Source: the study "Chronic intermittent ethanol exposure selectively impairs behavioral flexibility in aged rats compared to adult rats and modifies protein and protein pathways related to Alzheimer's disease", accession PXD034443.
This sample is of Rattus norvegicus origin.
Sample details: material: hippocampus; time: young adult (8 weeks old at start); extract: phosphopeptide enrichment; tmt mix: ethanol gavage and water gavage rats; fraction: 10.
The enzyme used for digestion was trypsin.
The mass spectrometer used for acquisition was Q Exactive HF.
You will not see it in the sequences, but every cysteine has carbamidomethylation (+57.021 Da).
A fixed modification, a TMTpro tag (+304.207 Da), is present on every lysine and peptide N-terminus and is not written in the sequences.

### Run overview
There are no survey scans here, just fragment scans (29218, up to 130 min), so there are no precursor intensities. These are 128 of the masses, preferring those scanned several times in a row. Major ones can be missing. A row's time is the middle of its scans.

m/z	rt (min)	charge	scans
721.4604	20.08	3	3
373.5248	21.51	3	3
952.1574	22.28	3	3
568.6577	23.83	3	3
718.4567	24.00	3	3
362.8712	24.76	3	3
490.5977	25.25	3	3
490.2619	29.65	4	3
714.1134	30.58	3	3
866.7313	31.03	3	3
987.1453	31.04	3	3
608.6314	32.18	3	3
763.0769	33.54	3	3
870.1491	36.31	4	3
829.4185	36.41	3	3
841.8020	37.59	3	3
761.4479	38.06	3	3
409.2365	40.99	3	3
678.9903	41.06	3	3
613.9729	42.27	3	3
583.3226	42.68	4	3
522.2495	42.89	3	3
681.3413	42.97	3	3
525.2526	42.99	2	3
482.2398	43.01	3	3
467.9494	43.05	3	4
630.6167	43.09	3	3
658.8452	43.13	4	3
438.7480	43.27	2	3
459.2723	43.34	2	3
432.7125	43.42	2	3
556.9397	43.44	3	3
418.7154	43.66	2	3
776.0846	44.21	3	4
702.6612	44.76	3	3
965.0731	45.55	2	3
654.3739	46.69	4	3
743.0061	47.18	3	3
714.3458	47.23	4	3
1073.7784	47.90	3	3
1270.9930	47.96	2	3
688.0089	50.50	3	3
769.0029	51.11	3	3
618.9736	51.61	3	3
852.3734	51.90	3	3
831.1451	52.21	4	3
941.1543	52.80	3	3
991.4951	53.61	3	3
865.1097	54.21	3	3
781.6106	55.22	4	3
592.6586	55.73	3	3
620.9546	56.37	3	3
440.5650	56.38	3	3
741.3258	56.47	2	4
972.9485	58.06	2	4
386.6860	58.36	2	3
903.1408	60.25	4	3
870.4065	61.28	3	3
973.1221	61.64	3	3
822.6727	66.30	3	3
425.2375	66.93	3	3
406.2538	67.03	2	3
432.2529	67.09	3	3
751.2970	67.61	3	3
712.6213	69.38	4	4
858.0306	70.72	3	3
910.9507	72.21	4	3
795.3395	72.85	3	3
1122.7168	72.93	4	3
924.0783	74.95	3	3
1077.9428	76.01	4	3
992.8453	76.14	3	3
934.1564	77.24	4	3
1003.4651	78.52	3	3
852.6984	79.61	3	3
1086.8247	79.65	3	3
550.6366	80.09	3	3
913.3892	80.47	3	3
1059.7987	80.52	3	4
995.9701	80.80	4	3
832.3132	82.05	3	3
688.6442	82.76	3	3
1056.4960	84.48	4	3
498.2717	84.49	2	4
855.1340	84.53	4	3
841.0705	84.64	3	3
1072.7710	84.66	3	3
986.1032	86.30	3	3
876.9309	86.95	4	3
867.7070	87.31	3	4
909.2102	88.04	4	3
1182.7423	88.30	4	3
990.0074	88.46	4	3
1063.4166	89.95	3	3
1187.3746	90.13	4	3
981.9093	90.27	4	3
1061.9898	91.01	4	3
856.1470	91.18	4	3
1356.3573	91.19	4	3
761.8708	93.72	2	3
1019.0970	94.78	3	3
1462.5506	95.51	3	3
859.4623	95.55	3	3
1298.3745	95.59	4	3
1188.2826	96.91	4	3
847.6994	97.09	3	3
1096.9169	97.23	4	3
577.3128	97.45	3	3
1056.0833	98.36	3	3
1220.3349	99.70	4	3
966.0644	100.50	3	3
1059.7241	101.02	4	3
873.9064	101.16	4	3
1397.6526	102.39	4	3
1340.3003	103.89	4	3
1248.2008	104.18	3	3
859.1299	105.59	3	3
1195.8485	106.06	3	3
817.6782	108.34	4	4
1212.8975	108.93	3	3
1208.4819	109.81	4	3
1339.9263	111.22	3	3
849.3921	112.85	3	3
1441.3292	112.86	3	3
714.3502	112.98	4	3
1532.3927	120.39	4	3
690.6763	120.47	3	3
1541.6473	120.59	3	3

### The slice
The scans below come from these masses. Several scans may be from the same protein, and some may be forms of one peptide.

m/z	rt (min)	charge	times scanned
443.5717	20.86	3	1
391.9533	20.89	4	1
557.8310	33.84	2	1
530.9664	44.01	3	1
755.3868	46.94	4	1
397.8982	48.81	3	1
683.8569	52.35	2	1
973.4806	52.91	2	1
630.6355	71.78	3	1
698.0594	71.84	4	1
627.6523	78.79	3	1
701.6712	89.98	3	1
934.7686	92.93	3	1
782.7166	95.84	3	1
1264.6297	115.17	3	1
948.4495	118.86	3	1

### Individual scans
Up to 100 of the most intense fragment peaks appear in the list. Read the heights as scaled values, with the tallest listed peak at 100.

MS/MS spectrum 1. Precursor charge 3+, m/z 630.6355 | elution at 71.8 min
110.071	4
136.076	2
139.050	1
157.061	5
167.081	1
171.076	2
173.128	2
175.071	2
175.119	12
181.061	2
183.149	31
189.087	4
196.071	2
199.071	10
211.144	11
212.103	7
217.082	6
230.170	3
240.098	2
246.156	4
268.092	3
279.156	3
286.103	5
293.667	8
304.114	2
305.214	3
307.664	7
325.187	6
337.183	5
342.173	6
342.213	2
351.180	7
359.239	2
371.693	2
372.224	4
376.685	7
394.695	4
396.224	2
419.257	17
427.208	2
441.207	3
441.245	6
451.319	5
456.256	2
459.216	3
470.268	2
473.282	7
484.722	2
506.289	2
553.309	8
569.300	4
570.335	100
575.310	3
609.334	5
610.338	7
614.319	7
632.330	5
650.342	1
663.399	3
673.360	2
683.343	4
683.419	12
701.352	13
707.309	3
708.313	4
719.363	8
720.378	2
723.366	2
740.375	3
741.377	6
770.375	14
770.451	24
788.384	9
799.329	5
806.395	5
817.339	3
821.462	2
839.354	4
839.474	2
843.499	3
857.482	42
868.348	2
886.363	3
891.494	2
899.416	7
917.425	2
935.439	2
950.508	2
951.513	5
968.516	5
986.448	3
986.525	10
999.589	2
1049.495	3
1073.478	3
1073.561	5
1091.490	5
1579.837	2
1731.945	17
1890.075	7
Possible identities:
* NSS(+79.97)GSSESSLPNLAR 0.70
* NSSGS(+79.97)SESSLPNLAR 0.25
The fragments leave the site open.
Assignments (first sequence): internal-SS-H2O = 157.061; internal-SS = 175.071; y1 = 175.119; internal-LP-CO = 183.149; internal-SE-CO = 189.087; internal-SE-H2O = 199.071; internal-LP = 211.144; internal-PN = 212.103; internal-SE = 217.082; y2 = 246.156; internal-SSE-H2O = 286.103; internal-SSE = 304.114; whole tag = 305.214; internal-LPN = 325.187; y6^2+ = 342.213; y3 = 359.239; internal-PNLA = 396.224; b1 = 419.257; y4-NH3 = 456.256; y4 = 473.282; b2 = 506.289; y5-NH3 = 553.309; y5 = 570.335; b3-H3PO4 = 575.310; b4-H3PO4 = 632.330; y6 = 683.419; b5-H3PO4 = 719.363; y7 = 770.451; b5-H2O = 799.329; b6-H3PO4 = 806.395; b5 = 817.339; y8-H2O = 839.474; y8 = 857.482; b6-H2O = 886.363; b7-H3PO4 = 935.439; y9-H2O = 968.516; y9 = 986.525; y10 = 1073.561

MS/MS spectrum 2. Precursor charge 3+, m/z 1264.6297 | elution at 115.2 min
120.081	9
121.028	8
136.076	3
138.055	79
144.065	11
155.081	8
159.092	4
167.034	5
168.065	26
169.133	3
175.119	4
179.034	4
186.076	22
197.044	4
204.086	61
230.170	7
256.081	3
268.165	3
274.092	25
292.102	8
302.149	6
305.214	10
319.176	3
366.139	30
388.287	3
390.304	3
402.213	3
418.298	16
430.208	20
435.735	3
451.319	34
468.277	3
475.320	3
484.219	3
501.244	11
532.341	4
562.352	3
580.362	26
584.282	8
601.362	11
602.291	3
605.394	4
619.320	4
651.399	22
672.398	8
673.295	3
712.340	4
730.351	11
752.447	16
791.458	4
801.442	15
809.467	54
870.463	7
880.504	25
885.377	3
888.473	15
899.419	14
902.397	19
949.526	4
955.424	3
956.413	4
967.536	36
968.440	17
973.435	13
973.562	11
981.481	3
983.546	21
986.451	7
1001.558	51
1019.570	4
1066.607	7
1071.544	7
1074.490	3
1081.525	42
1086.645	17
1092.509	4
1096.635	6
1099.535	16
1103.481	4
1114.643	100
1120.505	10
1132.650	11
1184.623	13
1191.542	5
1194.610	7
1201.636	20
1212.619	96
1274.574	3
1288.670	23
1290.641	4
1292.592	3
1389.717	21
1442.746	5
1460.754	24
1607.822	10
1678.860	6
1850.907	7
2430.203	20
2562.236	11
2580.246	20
Possible identities:
* LGGS(+79.97)AESLIPGFQATQGDAFATSSFSAGTAEK 0.99
Assignments: imm F = 120.081; internal-PG = 155.081; internal-IPG = 268.165; internal-PGF = 302.149; whole tag = 305.214; a1 = 390.304; b1 = 418.298; internal-PGFQ = 430.208; y1 = 451.319; b2 = 475.320; internal-PGFQA = 501.244; b3 = 532.341; y2-H2O = 562.352; y2 = 580.362; b4-H3PO4 = 601.362; internal-PGFQAT = 602.291; y3 = 651.399; b5-H3PO4 = 672.398; y4 = 752.447; y5-H2O = 791.458; b6-H3PO4 = 801.442; y5 = 809.467; y6 = 880.504; b7-H3PO4 = 888.473; b6 = 899.419; y7-H2O = 949.526; y7 = 967.536; b7-H2O = 968.440; y17-NH3^2+ = 981.481; b7 = 986.451; b8-H3PO4 = 1001.558; a8 = 1071.544; b8-H2O = 1081.525; b8 = 1099.535; b9-H3PO4 = 1114.643; a9 = 1184.623; b9-H2O = 1194.610; y9 = 1201.636; b9 = 1212.619; y10 = 1288.670; y23^2+ = 1290.641; y11 = 1389.717; y12-H2O = 1442.746; y12 = 1460.754; y13 = 1607.822; y14 = 1678.860; y16 = 1850.907; y23-H2O = 2562.236; y23 = 2580.246

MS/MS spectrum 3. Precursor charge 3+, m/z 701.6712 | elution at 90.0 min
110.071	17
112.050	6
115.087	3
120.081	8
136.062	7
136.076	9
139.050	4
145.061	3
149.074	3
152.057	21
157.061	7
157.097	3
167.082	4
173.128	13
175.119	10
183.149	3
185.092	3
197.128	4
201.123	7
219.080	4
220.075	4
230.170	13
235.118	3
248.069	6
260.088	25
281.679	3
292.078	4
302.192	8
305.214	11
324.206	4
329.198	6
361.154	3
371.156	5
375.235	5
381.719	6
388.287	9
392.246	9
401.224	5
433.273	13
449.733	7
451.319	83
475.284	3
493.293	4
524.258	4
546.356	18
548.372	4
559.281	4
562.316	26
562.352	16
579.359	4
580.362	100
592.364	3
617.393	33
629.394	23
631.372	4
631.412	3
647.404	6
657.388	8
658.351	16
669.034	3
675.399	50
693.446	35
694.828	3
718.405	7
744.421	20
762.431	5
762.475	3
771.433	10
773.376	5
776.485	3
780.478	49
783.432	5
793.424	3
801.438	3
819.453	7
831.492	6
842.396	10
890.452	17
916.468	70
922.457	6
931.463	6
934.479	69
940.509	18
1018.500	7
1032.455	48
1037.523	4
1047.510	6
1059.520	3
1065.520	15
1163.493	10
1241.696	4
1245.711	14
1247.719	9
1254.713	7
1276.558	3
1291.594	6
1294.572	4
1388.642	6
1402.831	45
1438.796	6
Possible identities:
* STS(+79.97)ISGDMCSLEK 0.95
Assignments: internal-SG = 145.061; internal-IS-CO = 173.128; internal-IS = 201.123; internal-CS-CO = 220.075; internal-CS = 248.069; internal-SGD = 260.088; y2-H2O^2+ = 281.679; internal-MC = 292.078; whole tag = 305.214; internal-CSL = 361.154; b1 = 392.246; y1 = 451.319; b2-H2O = 475.284; b2 = 493.293; b3-H3PO4 = 562.316; y2-H2O = 562.352; y2 = 580.362; b4-H3PO4 = 675.399; y3 = 693.446; b5-H3PO4 = 762.431; b4 = 773.376; y4 = 780.478; b6-H3PO4 = 819.453; b5-H2O = 842.396; b7-H3PO4 = 934.479; y5 = 940.509; b7 = 1032.455; b8-H3PO4 = 1065.520; b8 = 1163.493

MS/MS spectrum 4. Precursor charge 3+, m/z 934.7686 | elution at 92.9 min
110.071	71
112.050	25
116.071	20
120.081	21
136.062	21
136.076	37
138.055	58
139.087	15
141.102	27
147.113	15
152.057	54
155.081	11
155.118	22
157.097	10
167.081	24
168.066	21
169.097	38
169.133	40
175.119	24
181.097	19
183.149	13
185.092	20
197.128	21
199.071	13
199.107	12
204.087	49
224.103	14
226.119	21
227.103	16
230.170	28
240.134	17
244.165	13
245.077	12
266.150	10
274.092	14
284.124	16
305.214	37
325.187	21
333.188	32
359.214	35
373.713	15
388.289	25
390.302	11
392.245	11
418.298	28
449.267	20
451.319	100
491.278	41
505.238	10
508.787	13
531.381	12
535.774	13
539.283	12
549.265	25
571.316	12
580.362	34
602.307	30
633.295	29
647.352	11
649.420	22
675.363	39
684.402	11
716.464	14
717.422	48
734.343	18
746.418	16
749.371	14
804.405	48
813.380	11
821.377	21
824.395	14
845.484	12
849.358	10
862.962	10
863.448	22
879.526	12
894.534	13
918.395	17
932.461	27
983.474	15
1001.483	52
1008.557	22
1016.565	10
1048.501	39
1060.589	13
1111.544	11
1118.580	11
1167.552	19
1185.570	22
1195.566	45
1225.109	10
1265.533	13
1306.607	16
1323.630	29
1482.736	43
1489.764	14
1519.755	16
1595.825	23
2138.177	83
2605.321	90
Possible identities:
* GSPEEQS(+79.97)PSPVQFINSTGAGDASR 0.95
Assignments: imm F = 120.081; y1 = 175.119; whole tag = 305.214; internal-PVQ = 325.187; y3 = 333.188; b2 = 449.267; y5 = 505.238; y7 = 633.295; b4 = 675.363; y8 = 734.343; b5 = 804.405; y9 = 821.377; y10-NH3 = 918.395; b6 = 932.461; b7-H3PO4 = 1001.483; y11 = 1048.501; b9-H3PO4 = 1185.570; y12 = 1195.566; b9-H2O = 1265.533; y13-NH3 = 1306.607; y13 = 1323.630; y15 = 1519.755

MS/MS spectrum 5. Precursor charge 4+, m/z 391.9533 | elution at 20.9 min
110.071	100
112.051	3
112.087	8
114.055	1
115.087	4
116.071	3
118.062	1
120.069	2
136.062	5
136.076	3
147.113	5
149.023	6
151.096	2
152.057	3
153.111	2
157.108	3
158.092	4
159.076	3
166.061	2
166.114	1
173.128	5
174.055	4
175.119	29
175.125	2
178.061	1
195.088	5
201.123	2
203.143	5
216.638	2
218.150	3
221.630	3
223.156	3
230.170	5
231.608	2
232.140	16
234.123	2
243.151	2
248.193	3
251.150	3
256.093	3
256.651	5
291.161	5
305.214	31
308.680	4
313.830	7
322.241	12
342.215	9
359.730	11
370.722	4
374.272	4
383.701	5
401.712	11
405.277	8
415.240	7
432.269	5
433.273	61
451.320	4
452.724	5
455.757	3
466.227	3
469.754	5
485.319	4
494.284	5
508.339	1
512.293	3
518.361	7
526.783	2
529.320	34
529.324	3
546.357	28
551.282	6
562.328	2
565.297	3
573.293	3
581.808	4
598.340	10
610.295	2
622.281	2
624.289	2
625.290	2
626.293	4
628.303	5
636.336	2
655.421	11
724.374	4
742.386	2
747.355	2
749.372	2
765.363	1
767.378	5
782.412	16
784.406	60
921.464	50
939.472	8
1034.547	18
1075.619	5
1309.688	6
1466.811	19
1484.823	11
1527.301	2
Possible identities:
* QLHGES(+79.97)PTRR 0.99
Assignments: imm H = 110.071; imm R-NH3 = 112.087; y1-H2O = 157.108; y1-NH3 = 158.092; y2^2+ = 166.114; y1 = 175.119; internal-HG = 195.088; y3^2+ = 216.638; internal-LH-CO = 223.156; internal-LH = 251.150; y4-NH3^2+ = 256.651; whole tag = 305.214; b3^2+ = 342.215; b4^2+ = 370.722; a1 = 405.277; y3-NH3 = 415.240; y3 = 432.269; b1 = 433.273; b6-H3PO4^2+ = 469.754; y4-NH3 = 512.293; a2 = 518.361; y4 = 529.320; b2 = 546.357; y5-H3PO4 = 598.340; a3 = 655.421; y7-H3PO4 = 784.406; y8-H3PO4 = 921.464; y9-H3PO4 = 1034.547

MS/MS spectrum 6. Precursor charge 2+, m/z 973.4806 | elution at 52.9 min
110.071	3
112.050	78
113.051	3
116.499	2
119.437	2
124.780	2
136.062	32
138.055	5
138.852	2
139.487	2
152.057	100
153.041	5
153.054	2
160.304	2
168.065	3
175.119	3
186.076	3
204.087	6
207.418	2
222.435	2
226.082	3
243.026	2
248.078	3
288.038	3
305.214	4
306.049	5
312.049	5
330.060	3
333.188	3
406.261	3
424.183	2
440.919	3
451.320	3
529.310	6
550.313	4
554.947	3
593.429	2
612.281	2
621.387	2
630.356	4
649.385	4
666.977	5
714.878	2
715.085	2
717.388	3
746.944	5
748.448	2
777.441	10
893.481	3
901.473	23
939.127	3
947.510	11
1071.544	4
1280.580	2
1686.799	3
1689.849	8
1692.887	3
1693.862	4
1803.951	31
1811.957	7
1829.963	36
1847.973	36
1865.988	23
Possible identities:
* TGSVQTS(+79.97)PSSTPVTGR 0.80
* TGSVQT(+79.97)SPSSTPVTGR 0.10
The fragments leave the site open.
Assignments (first sequence): y1 = 175.119; whole tag = 305.214; y3 = 333.188; b1 = 406.261; y5 = 529.310; b3 = 550.313; a4 = 621.387; y6 = 630.356; b4 = 649.385; y7 = 717.388; b5 = 777.441; y9 = 901.473; b7-H3PO4 = 947.510; y11-H3PO4 = 1071.544

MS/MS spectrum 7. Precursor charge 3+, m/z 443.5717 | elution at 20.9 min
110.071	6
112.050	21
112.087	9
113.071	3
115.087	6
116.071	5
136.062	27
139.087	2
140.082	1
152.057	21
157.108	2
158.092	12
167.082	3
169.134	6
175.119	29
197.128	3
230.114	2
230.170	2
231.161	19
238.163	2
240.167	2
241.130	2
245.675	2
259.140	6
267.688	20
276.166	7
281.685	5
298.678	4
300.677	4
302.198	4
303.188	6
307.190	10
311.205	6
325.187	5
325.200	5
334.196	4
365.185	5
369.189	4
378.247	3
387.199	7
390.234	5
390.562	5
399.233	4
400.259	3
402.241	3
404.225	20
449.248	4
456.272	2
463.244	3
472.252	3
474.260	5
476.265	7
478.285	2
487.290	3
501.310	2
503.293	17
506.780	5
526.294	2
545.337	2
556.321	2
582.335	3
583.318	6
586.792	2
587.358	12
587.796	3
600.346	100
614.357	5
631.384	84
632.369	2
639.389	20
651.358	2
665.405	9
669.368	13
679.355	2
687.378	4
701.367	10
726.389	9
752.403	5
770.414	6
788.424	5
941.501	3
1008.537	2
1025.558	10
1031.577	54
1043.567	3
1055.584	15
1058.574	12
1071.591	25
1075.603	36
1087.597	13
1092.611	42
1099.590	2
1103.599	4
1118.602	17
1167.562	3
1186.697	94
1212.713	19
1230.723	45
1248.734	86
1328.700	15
Possible identities:
* RTS(+79.97)PVQTR 0.98
Assignments: imm R-NH3 = 112.087; y1-H2O = 157.108; y1-NH3 = 158.092; y1 = 175.119; b1^2+ = 231.161; y2-NH3 = 259.140; y2 = 276.166; b2^2+ = 281.685; y5^2+ = 300.677; internal-PVQ = 325.187; b3^2+ = 365.185; y3-NH3 = 387.199; y3 = 404.225; b5^2+ = 463.244; b6-H3PO4^2+ = 478.285; y4 = 503.293; b2-NH3 = 545.337; y5-H2O = 582.335; y5-NH3 = 583.318; y5 = 600.346; b3-H3PO4 = 631.384; y6-H3PO4 = 669.368; a3 = 701.367; y7-H3PO4 = 770.414; precursor = 1328.700

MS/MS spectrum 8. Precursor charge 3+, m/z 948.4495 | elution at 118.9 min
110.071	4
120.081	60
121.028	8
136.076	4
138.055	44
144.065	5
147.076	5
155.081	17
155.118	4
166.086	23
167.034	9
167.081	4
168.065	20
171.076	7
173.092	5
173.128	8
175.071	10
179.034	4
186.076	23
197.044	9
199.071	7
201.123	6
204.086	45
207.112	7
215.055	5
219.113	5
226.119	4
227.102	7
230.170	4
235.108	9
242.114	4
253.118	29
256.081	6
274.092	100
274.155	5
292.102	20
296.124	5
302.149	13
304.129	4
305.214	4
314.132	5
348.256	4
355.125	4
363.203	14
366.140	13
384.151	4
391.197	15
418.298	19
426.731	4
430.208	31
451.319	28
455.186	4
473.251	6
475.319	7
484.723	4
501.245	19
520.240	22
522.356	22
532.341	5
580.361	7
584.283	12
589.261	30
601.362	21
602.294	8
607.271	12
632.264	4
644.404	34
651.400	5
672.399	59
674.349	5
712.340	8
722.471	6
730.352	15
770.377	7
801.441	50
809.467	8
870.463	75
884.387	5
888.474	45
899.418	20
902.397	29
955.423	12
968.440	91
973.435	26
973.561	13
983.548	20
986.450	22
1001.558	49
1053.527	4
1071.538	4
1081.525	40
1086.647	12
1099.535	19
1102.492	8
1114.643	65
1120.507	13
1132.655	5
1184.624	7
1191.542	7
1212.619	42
Against scan 2, the neutral mass is about 948.54 Da lighter. Shared peaks include that scan's b1, b2, b3, b6, b7, b8 and b9.
Possible identities:
* LGGS(+79.97)AESLIPGFQATQGDAFATSSF 0.99
Assignments: imm F = 120.081; internal-SS-CO = 147.076; internal-PG = 155.081; y1 = 166.086; internal-AT = 173.092; internal-SL-CO = 173.128; internal-SS = 175.071; internal-SL = 201.123; internal-AF = 219.113; y2-H2O = 235.108; y2 = 253.118; internal-PGF = 302.149; whole tag = 305.214; internal-AFAT = 391.197; b1 = 418.298; internal-PGFQ = 430.208; b2 = 475.319; internal-PGFQA = 501.245; b3 = 532.341; b4-H3PO4 = 601.362; internal-PGFQAT = 602.294; b5-H3PO4 = 672.399; b5 = 770.377; b6-H3PO4 = 801.441; b7-H3PO4 = 888.474; b6 = 899.418; b7-H2O = 968.440; b7 = 986.450; b8-H3PO4 = 1001.558; a8 = 1071.538; b8-H2O = 1081.525; b8 = 1099.535; b9-H3PO4 = 1114.643; a9 = 1184.624; b9 = 1212.619

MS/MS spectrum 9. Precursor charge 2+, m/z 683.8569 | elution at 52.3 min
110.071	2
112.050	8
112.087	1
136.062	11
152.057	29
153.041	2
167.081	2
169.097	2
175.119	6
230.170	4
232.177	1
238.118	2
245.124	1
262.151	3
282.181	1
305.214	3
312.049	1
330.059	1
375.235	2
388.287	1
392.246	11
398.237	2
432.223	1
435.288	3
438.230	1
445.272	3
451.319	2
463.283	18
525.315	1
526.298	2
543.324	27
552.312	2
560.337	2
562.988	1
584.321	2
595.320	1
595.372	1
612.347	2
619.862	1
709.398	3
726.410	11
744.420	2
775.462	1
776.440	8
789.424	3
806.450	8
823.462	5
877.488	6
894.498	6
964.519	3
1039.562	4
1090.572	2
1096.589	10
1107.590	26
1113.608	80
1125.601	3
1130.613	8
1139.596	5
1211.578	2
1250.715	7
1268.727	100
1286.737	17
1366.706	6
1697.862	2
Possible identities:
* SAPPS(+79.97)PALSR 0.99
Assignments: imm R-NH3 = 112.087; y1 = 175.119; y2-NH3 = 245.124; y2 = 262.151; internal-PAL = 282.181; whole tag = 305.214; y3 = 375.235; b1 = 392.246; a2 = 435.288; b2-H2O = 445.272; b2 = 463.283; y5-H2O = 525.315; y5-NH3 = 526.298; y5 = 543.324; b3 = 560.337; y6-H3PO4 = 612.347; y7-H3PO4 = 709.398; b5-H3PO4 = 726.410; y8-H3PO4 = 806.450; b6-H3PO4 = 823.462; y9-H3PO4 = 877.488; b7-H3PO4 = 894.498; precursor = 1366.706

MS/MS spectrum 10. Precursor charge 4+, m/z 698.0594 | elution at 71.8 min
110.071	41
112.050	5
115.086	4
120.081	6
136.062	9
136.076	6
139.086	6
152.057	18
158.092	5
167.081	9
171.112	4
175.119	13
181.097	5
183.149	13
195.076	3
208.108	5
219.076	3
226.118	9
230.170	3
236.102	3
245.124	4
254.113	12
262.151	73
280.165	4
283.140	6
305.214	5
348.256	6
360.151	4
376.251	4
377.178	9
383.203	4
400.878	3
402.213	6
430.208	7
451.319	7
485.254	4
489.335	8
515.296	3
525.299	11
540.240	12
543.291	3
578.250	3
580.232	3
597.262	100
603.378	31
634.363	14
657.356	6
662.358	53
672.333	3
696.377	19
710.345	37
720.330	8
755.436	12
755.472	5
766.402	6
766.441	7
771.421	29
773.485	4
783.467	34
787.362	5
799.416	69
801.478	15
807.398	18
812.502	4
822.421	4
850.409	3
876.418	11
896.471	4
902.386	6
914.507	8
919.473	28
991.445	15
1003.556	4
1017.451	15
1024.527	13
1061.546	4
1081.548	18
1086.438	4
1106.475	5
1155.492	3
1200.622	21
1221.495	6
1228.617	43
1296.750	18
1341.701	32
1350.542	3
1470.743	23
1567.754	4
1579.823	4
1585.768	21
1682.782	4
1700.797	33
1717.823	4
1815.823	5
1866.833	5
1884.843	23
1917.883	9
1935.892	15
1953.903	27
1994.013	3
Possible identities:
* GYHHPQGFLEDDDS(+79.97)PIGYDSR 0.99
Assignments: imm H = 110.071; imm F = 120.081; imm Y = 136.076; y1-NH3 = 158.092; internal-IG = 171.112; y1 = 175.119; internal-PQ = 226.118; y2-NH3 = 245.124; y2 = 262.151; internal-PQG = 283.140; whole tag = 305.214; y3-NH3 = 360.151; y3 = 377.178; internal-PQGF = 430.208; b2 = 525.299; y4 = 540.240; internal-PQGFL = 543.291; y5-NH3 = 580.232; y5 = 597.262; a3 = 634.363; b3 = 662.358; internal-PQGFLE = 672.333; y6 = 710.345; a4 = 771.421; b4 = 799.416; y7 = 807.398; y8-H3PO4 = 876.418; b5 = 896.471; y9-H3PO4 = 991.445; b6 = 1024.527; b7 = 1081.548; y10-H3PO4 = 1106.475; a8 = 1200.622; y11-H3PO4 = 1221.495; b8 = 1228.617; b9 = 1341.701; y12-H3PO4 = 1350.542; b10 = 1470.743; b11-H2O = 1567.754; b11 = 1585.768; b12-H2O = 1682.782; b12 = 1700.797; b13 = 1815.823; b14-H3PO4 = 1884.843

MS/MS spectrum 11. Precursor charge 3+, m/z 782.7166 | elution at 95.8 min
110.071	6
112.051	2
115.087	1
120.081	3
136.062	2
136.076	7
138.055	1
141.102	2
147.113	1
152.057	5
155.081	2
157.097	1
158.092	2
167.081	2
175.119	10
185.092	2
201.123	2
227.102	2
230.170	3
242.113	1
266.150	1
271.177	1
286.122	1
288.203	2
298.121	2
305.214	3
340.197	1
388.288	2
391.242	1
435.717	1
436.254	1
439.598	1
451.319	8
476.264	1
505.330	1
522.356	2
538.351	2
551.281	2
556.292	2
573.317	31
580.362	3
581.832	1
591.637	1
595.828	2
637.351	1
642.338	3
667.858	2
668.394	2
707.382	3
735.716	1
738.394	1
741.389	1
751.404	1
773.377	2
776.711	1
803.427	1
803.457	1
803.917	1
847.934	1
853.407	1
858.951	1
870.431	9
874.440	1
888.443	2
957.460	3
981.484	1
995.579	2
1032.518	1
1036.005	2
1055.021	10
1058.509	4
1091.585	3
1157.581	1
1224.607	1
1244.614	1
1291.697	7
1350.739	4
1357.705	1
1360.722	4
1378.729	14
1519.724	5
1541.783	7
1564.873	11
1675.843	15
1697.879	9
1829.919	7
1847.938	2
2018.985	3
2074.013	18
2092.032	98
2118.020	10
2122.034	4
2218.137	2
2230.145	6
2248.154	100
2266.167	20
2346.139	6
Possible identities:
* MDRPSISVTSPMS(+79.97)PGMLR 0.99
Assignments: y1-NH3 = 158.092; y1 = 175.119; y2-NH3 = 271.177; internal-PGM = 286.122; y2 = 288.203; whole tag = 305.214; y8-H3PO4^2+ = 435.717; b1 = 436.254; y4 = 476.264; b2 = 551.281; y5-NH3 = 556.292; y5 = 573.317; b8^2+ = 595.828; b9-H2O^2+ = 637.351; y6-H3PO4 = 642.338; b3 = 707.382; b11^2+ = 738.394; y7-H3PO4 = 773.377; precursor-H2O^3+ = 776.711; b12^2+ = 803.917; y8-H3PO4 = 870.431; b5-NH3 = 874.440; y9-H3PO4 = 957.460; y10-H3PO4 = 1058.509; b7 = 1091.585; y11-H3PO4 = 1157.581; y12-H3PO4 = 1244.614; b9 = 1291.697; a10 = 1350.739; y13-H3PO4 = 1357.705; b10-H2O = 1360.722; b10 = 1378.729; y15-H3PO4 = 1541.783; b13-H3PO4 = 1675.843; y16-H3PO4 = 1697.879; b15-H3PO4 = 1829.919; precursor = 2346.139

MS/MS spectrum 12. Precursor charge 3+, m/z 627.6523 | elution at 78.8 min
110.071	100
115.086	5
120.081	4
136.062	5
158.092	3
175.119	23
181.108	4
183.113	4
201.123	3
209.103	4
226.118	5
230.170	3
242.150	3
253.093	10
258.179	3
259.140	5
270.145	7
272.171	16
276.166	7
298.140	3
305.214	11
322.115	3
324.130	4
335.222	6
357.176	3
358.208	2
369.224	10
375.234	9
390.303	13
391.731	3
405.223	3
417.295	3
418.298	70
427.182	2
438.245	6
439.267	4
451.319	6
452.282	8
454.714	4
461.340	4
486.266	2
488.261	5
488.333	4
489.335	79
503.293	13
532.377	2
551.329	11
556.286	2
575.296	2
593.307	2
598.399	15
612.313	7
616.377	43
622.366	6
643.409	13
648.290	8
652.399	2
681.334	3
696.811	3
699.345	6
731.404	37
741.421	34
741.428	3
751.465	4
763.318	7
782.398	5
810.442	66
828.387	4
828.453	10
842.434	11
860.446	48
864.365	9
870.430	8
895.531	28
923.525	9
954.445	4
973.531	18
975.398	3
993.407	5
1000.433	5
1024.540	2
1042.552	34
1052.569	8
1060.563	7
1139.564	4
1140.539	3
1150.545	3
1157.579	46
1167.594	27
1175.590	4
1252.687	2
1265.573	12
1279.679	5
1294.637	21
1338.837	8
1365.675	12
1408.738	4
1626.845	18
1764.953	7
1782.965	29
Possible identities:
* LAHDS(+79.97)LEDLQVTR 0.99
Assignments: imm H = 110.071; y1-NH3 = 158.092; y1 = 175.119; internal-AH-CO = 181.108; internal-VT-H2O = 183.113; internal-VT = 201.123; internal-AH = 209.103; internal-LQ = 242.150; internal-HD = 253.093; y2-NH3 = 259.140; y2 = 276.166; whole tag = 305.214; internal-AHD = 324.130; internal-DLQ = 357.176; y3-NH3 = 358.208; y3 = 375.234; a1 = 390.303; b1 = 418.298; b5^2+ = 454.714; a2 = 461.340; y4-NH3 = 486.266; b2 = 489.335; y4 = 503.293; a3 = 598.399; y5 = 616.377; y11^2+ = 696.811; y6 = 731.404; b4 = 741.421; b5-H3PO4 = 810.442; y7-H2O = 842.434; y7 = 860.446; b6-H3PO4 = 923.525; y8 = 973.531; y9-H3PO4 = 1042.552; b7-H3PO4 = 1052.569; y9 = 1140.539; b7 = 1150.545; y10-H3PO4 = 1157.579; b8-H3PO4 = 1167.594; b8 = 1265.573; y11-H3PO4 = 1294.637; y12-H3PO4 = 1365.675; b10-H3PO4 = 1408.738

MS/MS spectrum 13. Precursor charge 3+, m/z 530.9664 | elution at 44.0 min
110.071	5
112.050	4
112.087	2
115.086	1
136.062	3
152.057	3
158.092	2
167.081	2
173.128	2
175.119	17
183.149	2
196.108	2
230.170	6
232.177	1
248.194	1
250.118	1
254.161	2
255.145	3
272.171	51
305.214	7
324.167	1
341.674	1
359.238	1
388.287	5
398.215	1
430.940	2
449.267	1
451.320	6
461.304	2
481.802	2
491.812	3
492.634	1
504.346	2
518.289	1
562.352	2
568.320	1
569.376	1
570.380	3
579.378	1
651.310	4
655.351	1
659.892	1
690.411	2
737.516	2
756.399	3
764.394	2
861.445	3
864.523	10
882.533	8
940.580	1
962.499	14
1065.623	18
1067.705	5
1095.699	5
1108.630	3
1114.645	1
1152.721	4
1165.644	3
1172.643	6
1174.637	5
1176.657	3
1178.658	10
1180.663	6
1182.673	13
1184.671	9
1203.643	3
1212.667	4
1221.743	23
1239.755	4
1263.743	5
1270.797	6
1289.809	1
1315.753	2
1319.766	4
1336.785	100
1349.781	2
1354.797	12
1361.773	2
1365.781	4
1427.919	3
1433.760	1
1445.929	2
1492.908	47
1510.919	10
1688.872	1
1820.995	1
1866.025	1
Possible identities:
* KTSGLGS(+79.97)PR 0.99
Assignments: imm R-NH3 = 112.087; y1-NH3 = 158.092; y1 = 175.119; y2-H2O = 254.161; y2-NH3 = 255.145; y2 = 272.171; whole tag = 305.214; y4-H3PO4 = 398.215; b4^2+ = 491.812; y6-H3PO4 = 568.320; y7-H3PO4 = 655.351; b1 = 737.516; y8-H3PO4 = 756.399; a5 = 1067.705; b5 = 1095.699; b6 = 1152.721; b7-H3PO4 = 1221.743

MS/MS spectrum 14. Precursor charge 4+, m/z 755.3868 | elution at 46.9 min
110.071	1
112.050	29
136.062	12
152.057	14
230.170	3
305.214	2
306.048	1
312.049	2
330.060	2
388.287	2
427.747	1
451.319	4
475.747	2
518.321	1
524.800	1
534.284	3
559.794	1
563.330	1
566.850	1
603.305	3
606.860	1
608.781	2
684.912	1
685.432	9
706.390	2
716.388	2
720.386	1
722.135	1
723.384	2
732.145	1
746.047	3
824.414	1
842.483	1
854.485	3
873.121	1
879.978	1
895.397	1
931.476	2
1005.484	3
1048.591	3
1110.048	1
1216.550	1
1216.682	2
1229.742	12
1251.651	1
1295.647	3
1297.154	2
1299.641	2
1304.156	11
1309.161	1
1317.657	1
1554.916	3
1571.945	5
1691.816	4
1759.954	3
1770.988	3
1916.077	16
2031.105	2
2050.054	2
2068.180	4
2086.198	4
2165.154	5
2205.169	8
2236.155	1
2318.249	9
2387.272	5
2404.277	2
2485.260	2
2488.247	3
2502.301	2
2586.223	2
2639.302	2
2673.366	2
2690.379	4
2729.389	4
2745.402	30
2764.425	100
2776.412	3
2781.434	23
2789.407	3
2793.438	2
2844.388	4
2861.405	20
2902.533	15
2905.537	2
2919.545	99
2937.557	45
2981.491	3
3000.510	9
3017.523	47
Possible identities:
* NDS(+79.97)LSSDQSESVRPPPPRPHK 0.90
Assignments: imm H = 110.071; whole tag = 305.214; y1 = 451.319; y6^2+ = 518.321; b2 = 534.284; y7^2+ = 566.850; b3-H3PO4 = 603.305; y8-NH3^2+ = 606.860; y9-NH3^2+ = 684.912; y3 = 685.432; b4-H3PO4 = 716.388; y12-NH3^2+ = 842.483; b13^2+ = 895.397; b7-H3PO4 = 1005.484; y8 = 1229.742; y20-H3PO4^2+ = 1251.651; y11-NH3 = 1554.916; y11 = 1571.945; b13-H3PO4 = 1691.816; y13-NH3 = 1770.988; y14 = 1916.077; y15 = 2031.105; y17 = 2205.169; y18 = 2318.249; y19-H3PO4 = 2387.272; y19 = 2485.260; y20-H3PO4 = 2502.301

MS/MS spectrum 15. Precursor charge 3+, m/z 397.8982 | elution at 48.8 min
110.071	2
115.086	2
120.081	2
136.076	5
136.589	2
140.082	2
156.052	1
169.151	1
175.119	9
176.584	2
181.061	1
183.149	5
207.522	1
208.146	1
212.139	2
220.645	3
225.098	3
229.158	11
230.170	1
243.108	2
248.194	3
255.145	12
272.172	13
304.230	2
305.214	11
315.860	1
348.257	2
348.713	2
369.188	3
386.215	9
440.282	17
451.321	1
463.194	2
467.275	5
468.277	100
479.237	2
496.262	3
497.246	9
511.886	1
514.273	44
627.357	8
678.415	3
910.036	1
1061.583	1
Possible identities:
* YPIQNPR 0.99
Assignments: imm Y = 136.076; y2^2+ = 136.589; y1 = 175.119; internal-QN = 243.108; y2-NH3 = 255.145; y2 = 272.172; whole tag = 305.214; y3-NH3 = 369.188; y3 = 386.215; a1 = 440.282; b1 = 468.277; y4-H2O = 496.262; y4-NH3 = 497.246; y4 = 514.273; y5 = 627.357; b3 = 678.415

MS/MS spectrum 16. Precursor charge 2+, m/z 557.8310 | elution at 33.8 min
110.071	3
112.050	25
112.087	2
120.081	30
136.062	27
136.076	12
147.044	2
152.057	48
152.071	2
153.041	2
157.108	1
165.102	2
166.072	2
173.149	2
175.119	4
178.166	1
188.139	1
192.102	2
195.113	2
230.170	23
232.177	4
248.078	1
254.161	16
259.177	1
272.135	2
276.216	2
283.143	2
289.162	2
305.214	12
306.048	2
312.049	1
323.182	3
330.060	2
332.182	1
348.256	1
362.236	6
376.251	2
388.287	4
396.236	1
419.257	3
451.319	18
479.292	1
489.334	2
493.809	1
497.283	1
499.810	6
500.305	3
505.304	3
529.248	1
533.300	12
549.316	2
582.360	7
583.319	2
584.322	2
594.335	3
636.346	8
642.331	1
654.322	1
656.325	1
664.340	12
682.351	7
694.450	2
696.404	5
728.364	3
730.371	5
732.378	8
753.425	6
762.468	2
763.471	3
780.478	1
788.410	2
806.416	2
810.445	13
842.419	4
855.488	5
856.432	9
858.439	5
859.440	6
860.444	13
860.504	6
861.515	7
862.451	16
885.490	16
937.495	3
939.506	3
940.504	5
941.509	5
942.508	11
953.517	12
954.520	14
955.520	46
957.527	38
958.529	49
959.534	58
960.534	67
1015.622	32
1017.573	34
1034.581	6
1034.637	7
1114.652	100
Possible identities: unassigned

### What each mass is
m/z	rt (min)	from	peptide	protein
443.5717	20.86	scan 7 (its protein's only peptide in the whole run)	RTS(+79.97)PVQTR	Faf1 (rests on one peptide)
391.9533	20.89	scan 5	QLHGES(+79.97)PTRR	Rims2
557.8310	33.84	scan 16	no label	-
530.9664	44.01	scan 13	KTSGLGS(+79.97)PR	Plekhh1
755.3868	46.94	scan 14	NDS(+79.97)LSSDQSESVRPPPPRPHK	Rims2
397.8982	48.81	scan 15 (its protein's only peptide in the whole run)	YPIQNPR	Bcan (rests on one peptide)
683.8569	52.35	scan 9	SAPPS(+79.97)PALSR	Rims2
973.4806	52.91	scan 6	TGSVQTS(+79.97)PSSTPVTGR (site uncertain)	Rims2
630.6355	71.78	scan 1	NSS(+79.97)GSSESSLPNLAR (site uncertain)	Aak1
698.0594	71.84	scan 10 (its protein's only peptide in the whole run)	GYHHPQGFLEDDDS(+79.97)PIGYDSR	Cacna1d (rests on one peptide)
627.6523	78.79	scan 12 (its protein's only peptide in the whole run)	LAHDS(+79.97)LEDLQVTR	Atp13a3 (rests on one peptide)
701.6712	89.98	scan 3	STS(+79.97)ISGDMCSLEK	Rims2
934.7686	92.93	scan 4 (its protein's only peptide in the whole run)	GSPEEQS(+79.97)PSPVQFINSTGAGDASR	Cep41 (rests on one peptide)
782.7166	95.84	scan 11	MDRPSISVTSPMS(+79.97)PGMLR	Rims2
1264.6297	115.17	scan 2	LGGS(+79.97)AESLIPGFQATQGDAFATSSFSAGTAEK	Aak1
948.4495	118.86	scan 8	LGGS(+79.97)AESLIPGFQATQGDAFATSSF	Aak1

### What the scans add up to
- Scans 1, 2 and 8: 3 peptides of AP2-associated protein kinase 1 (Aak1, P0C1X8). These scans cover residues 729-760 and 937-951 of its 962 residues.
- Scans 3, 5, 6, 9, 11 and 14: 6 peptides of Regulating synaptic membrane exocytosis protein 2 (Rims2, Q9JIS1). These scans cover residues 480-500, 704-721, 889-898, 1086-1095, 1100-1115 and 1258-1270 of its 1555 residues.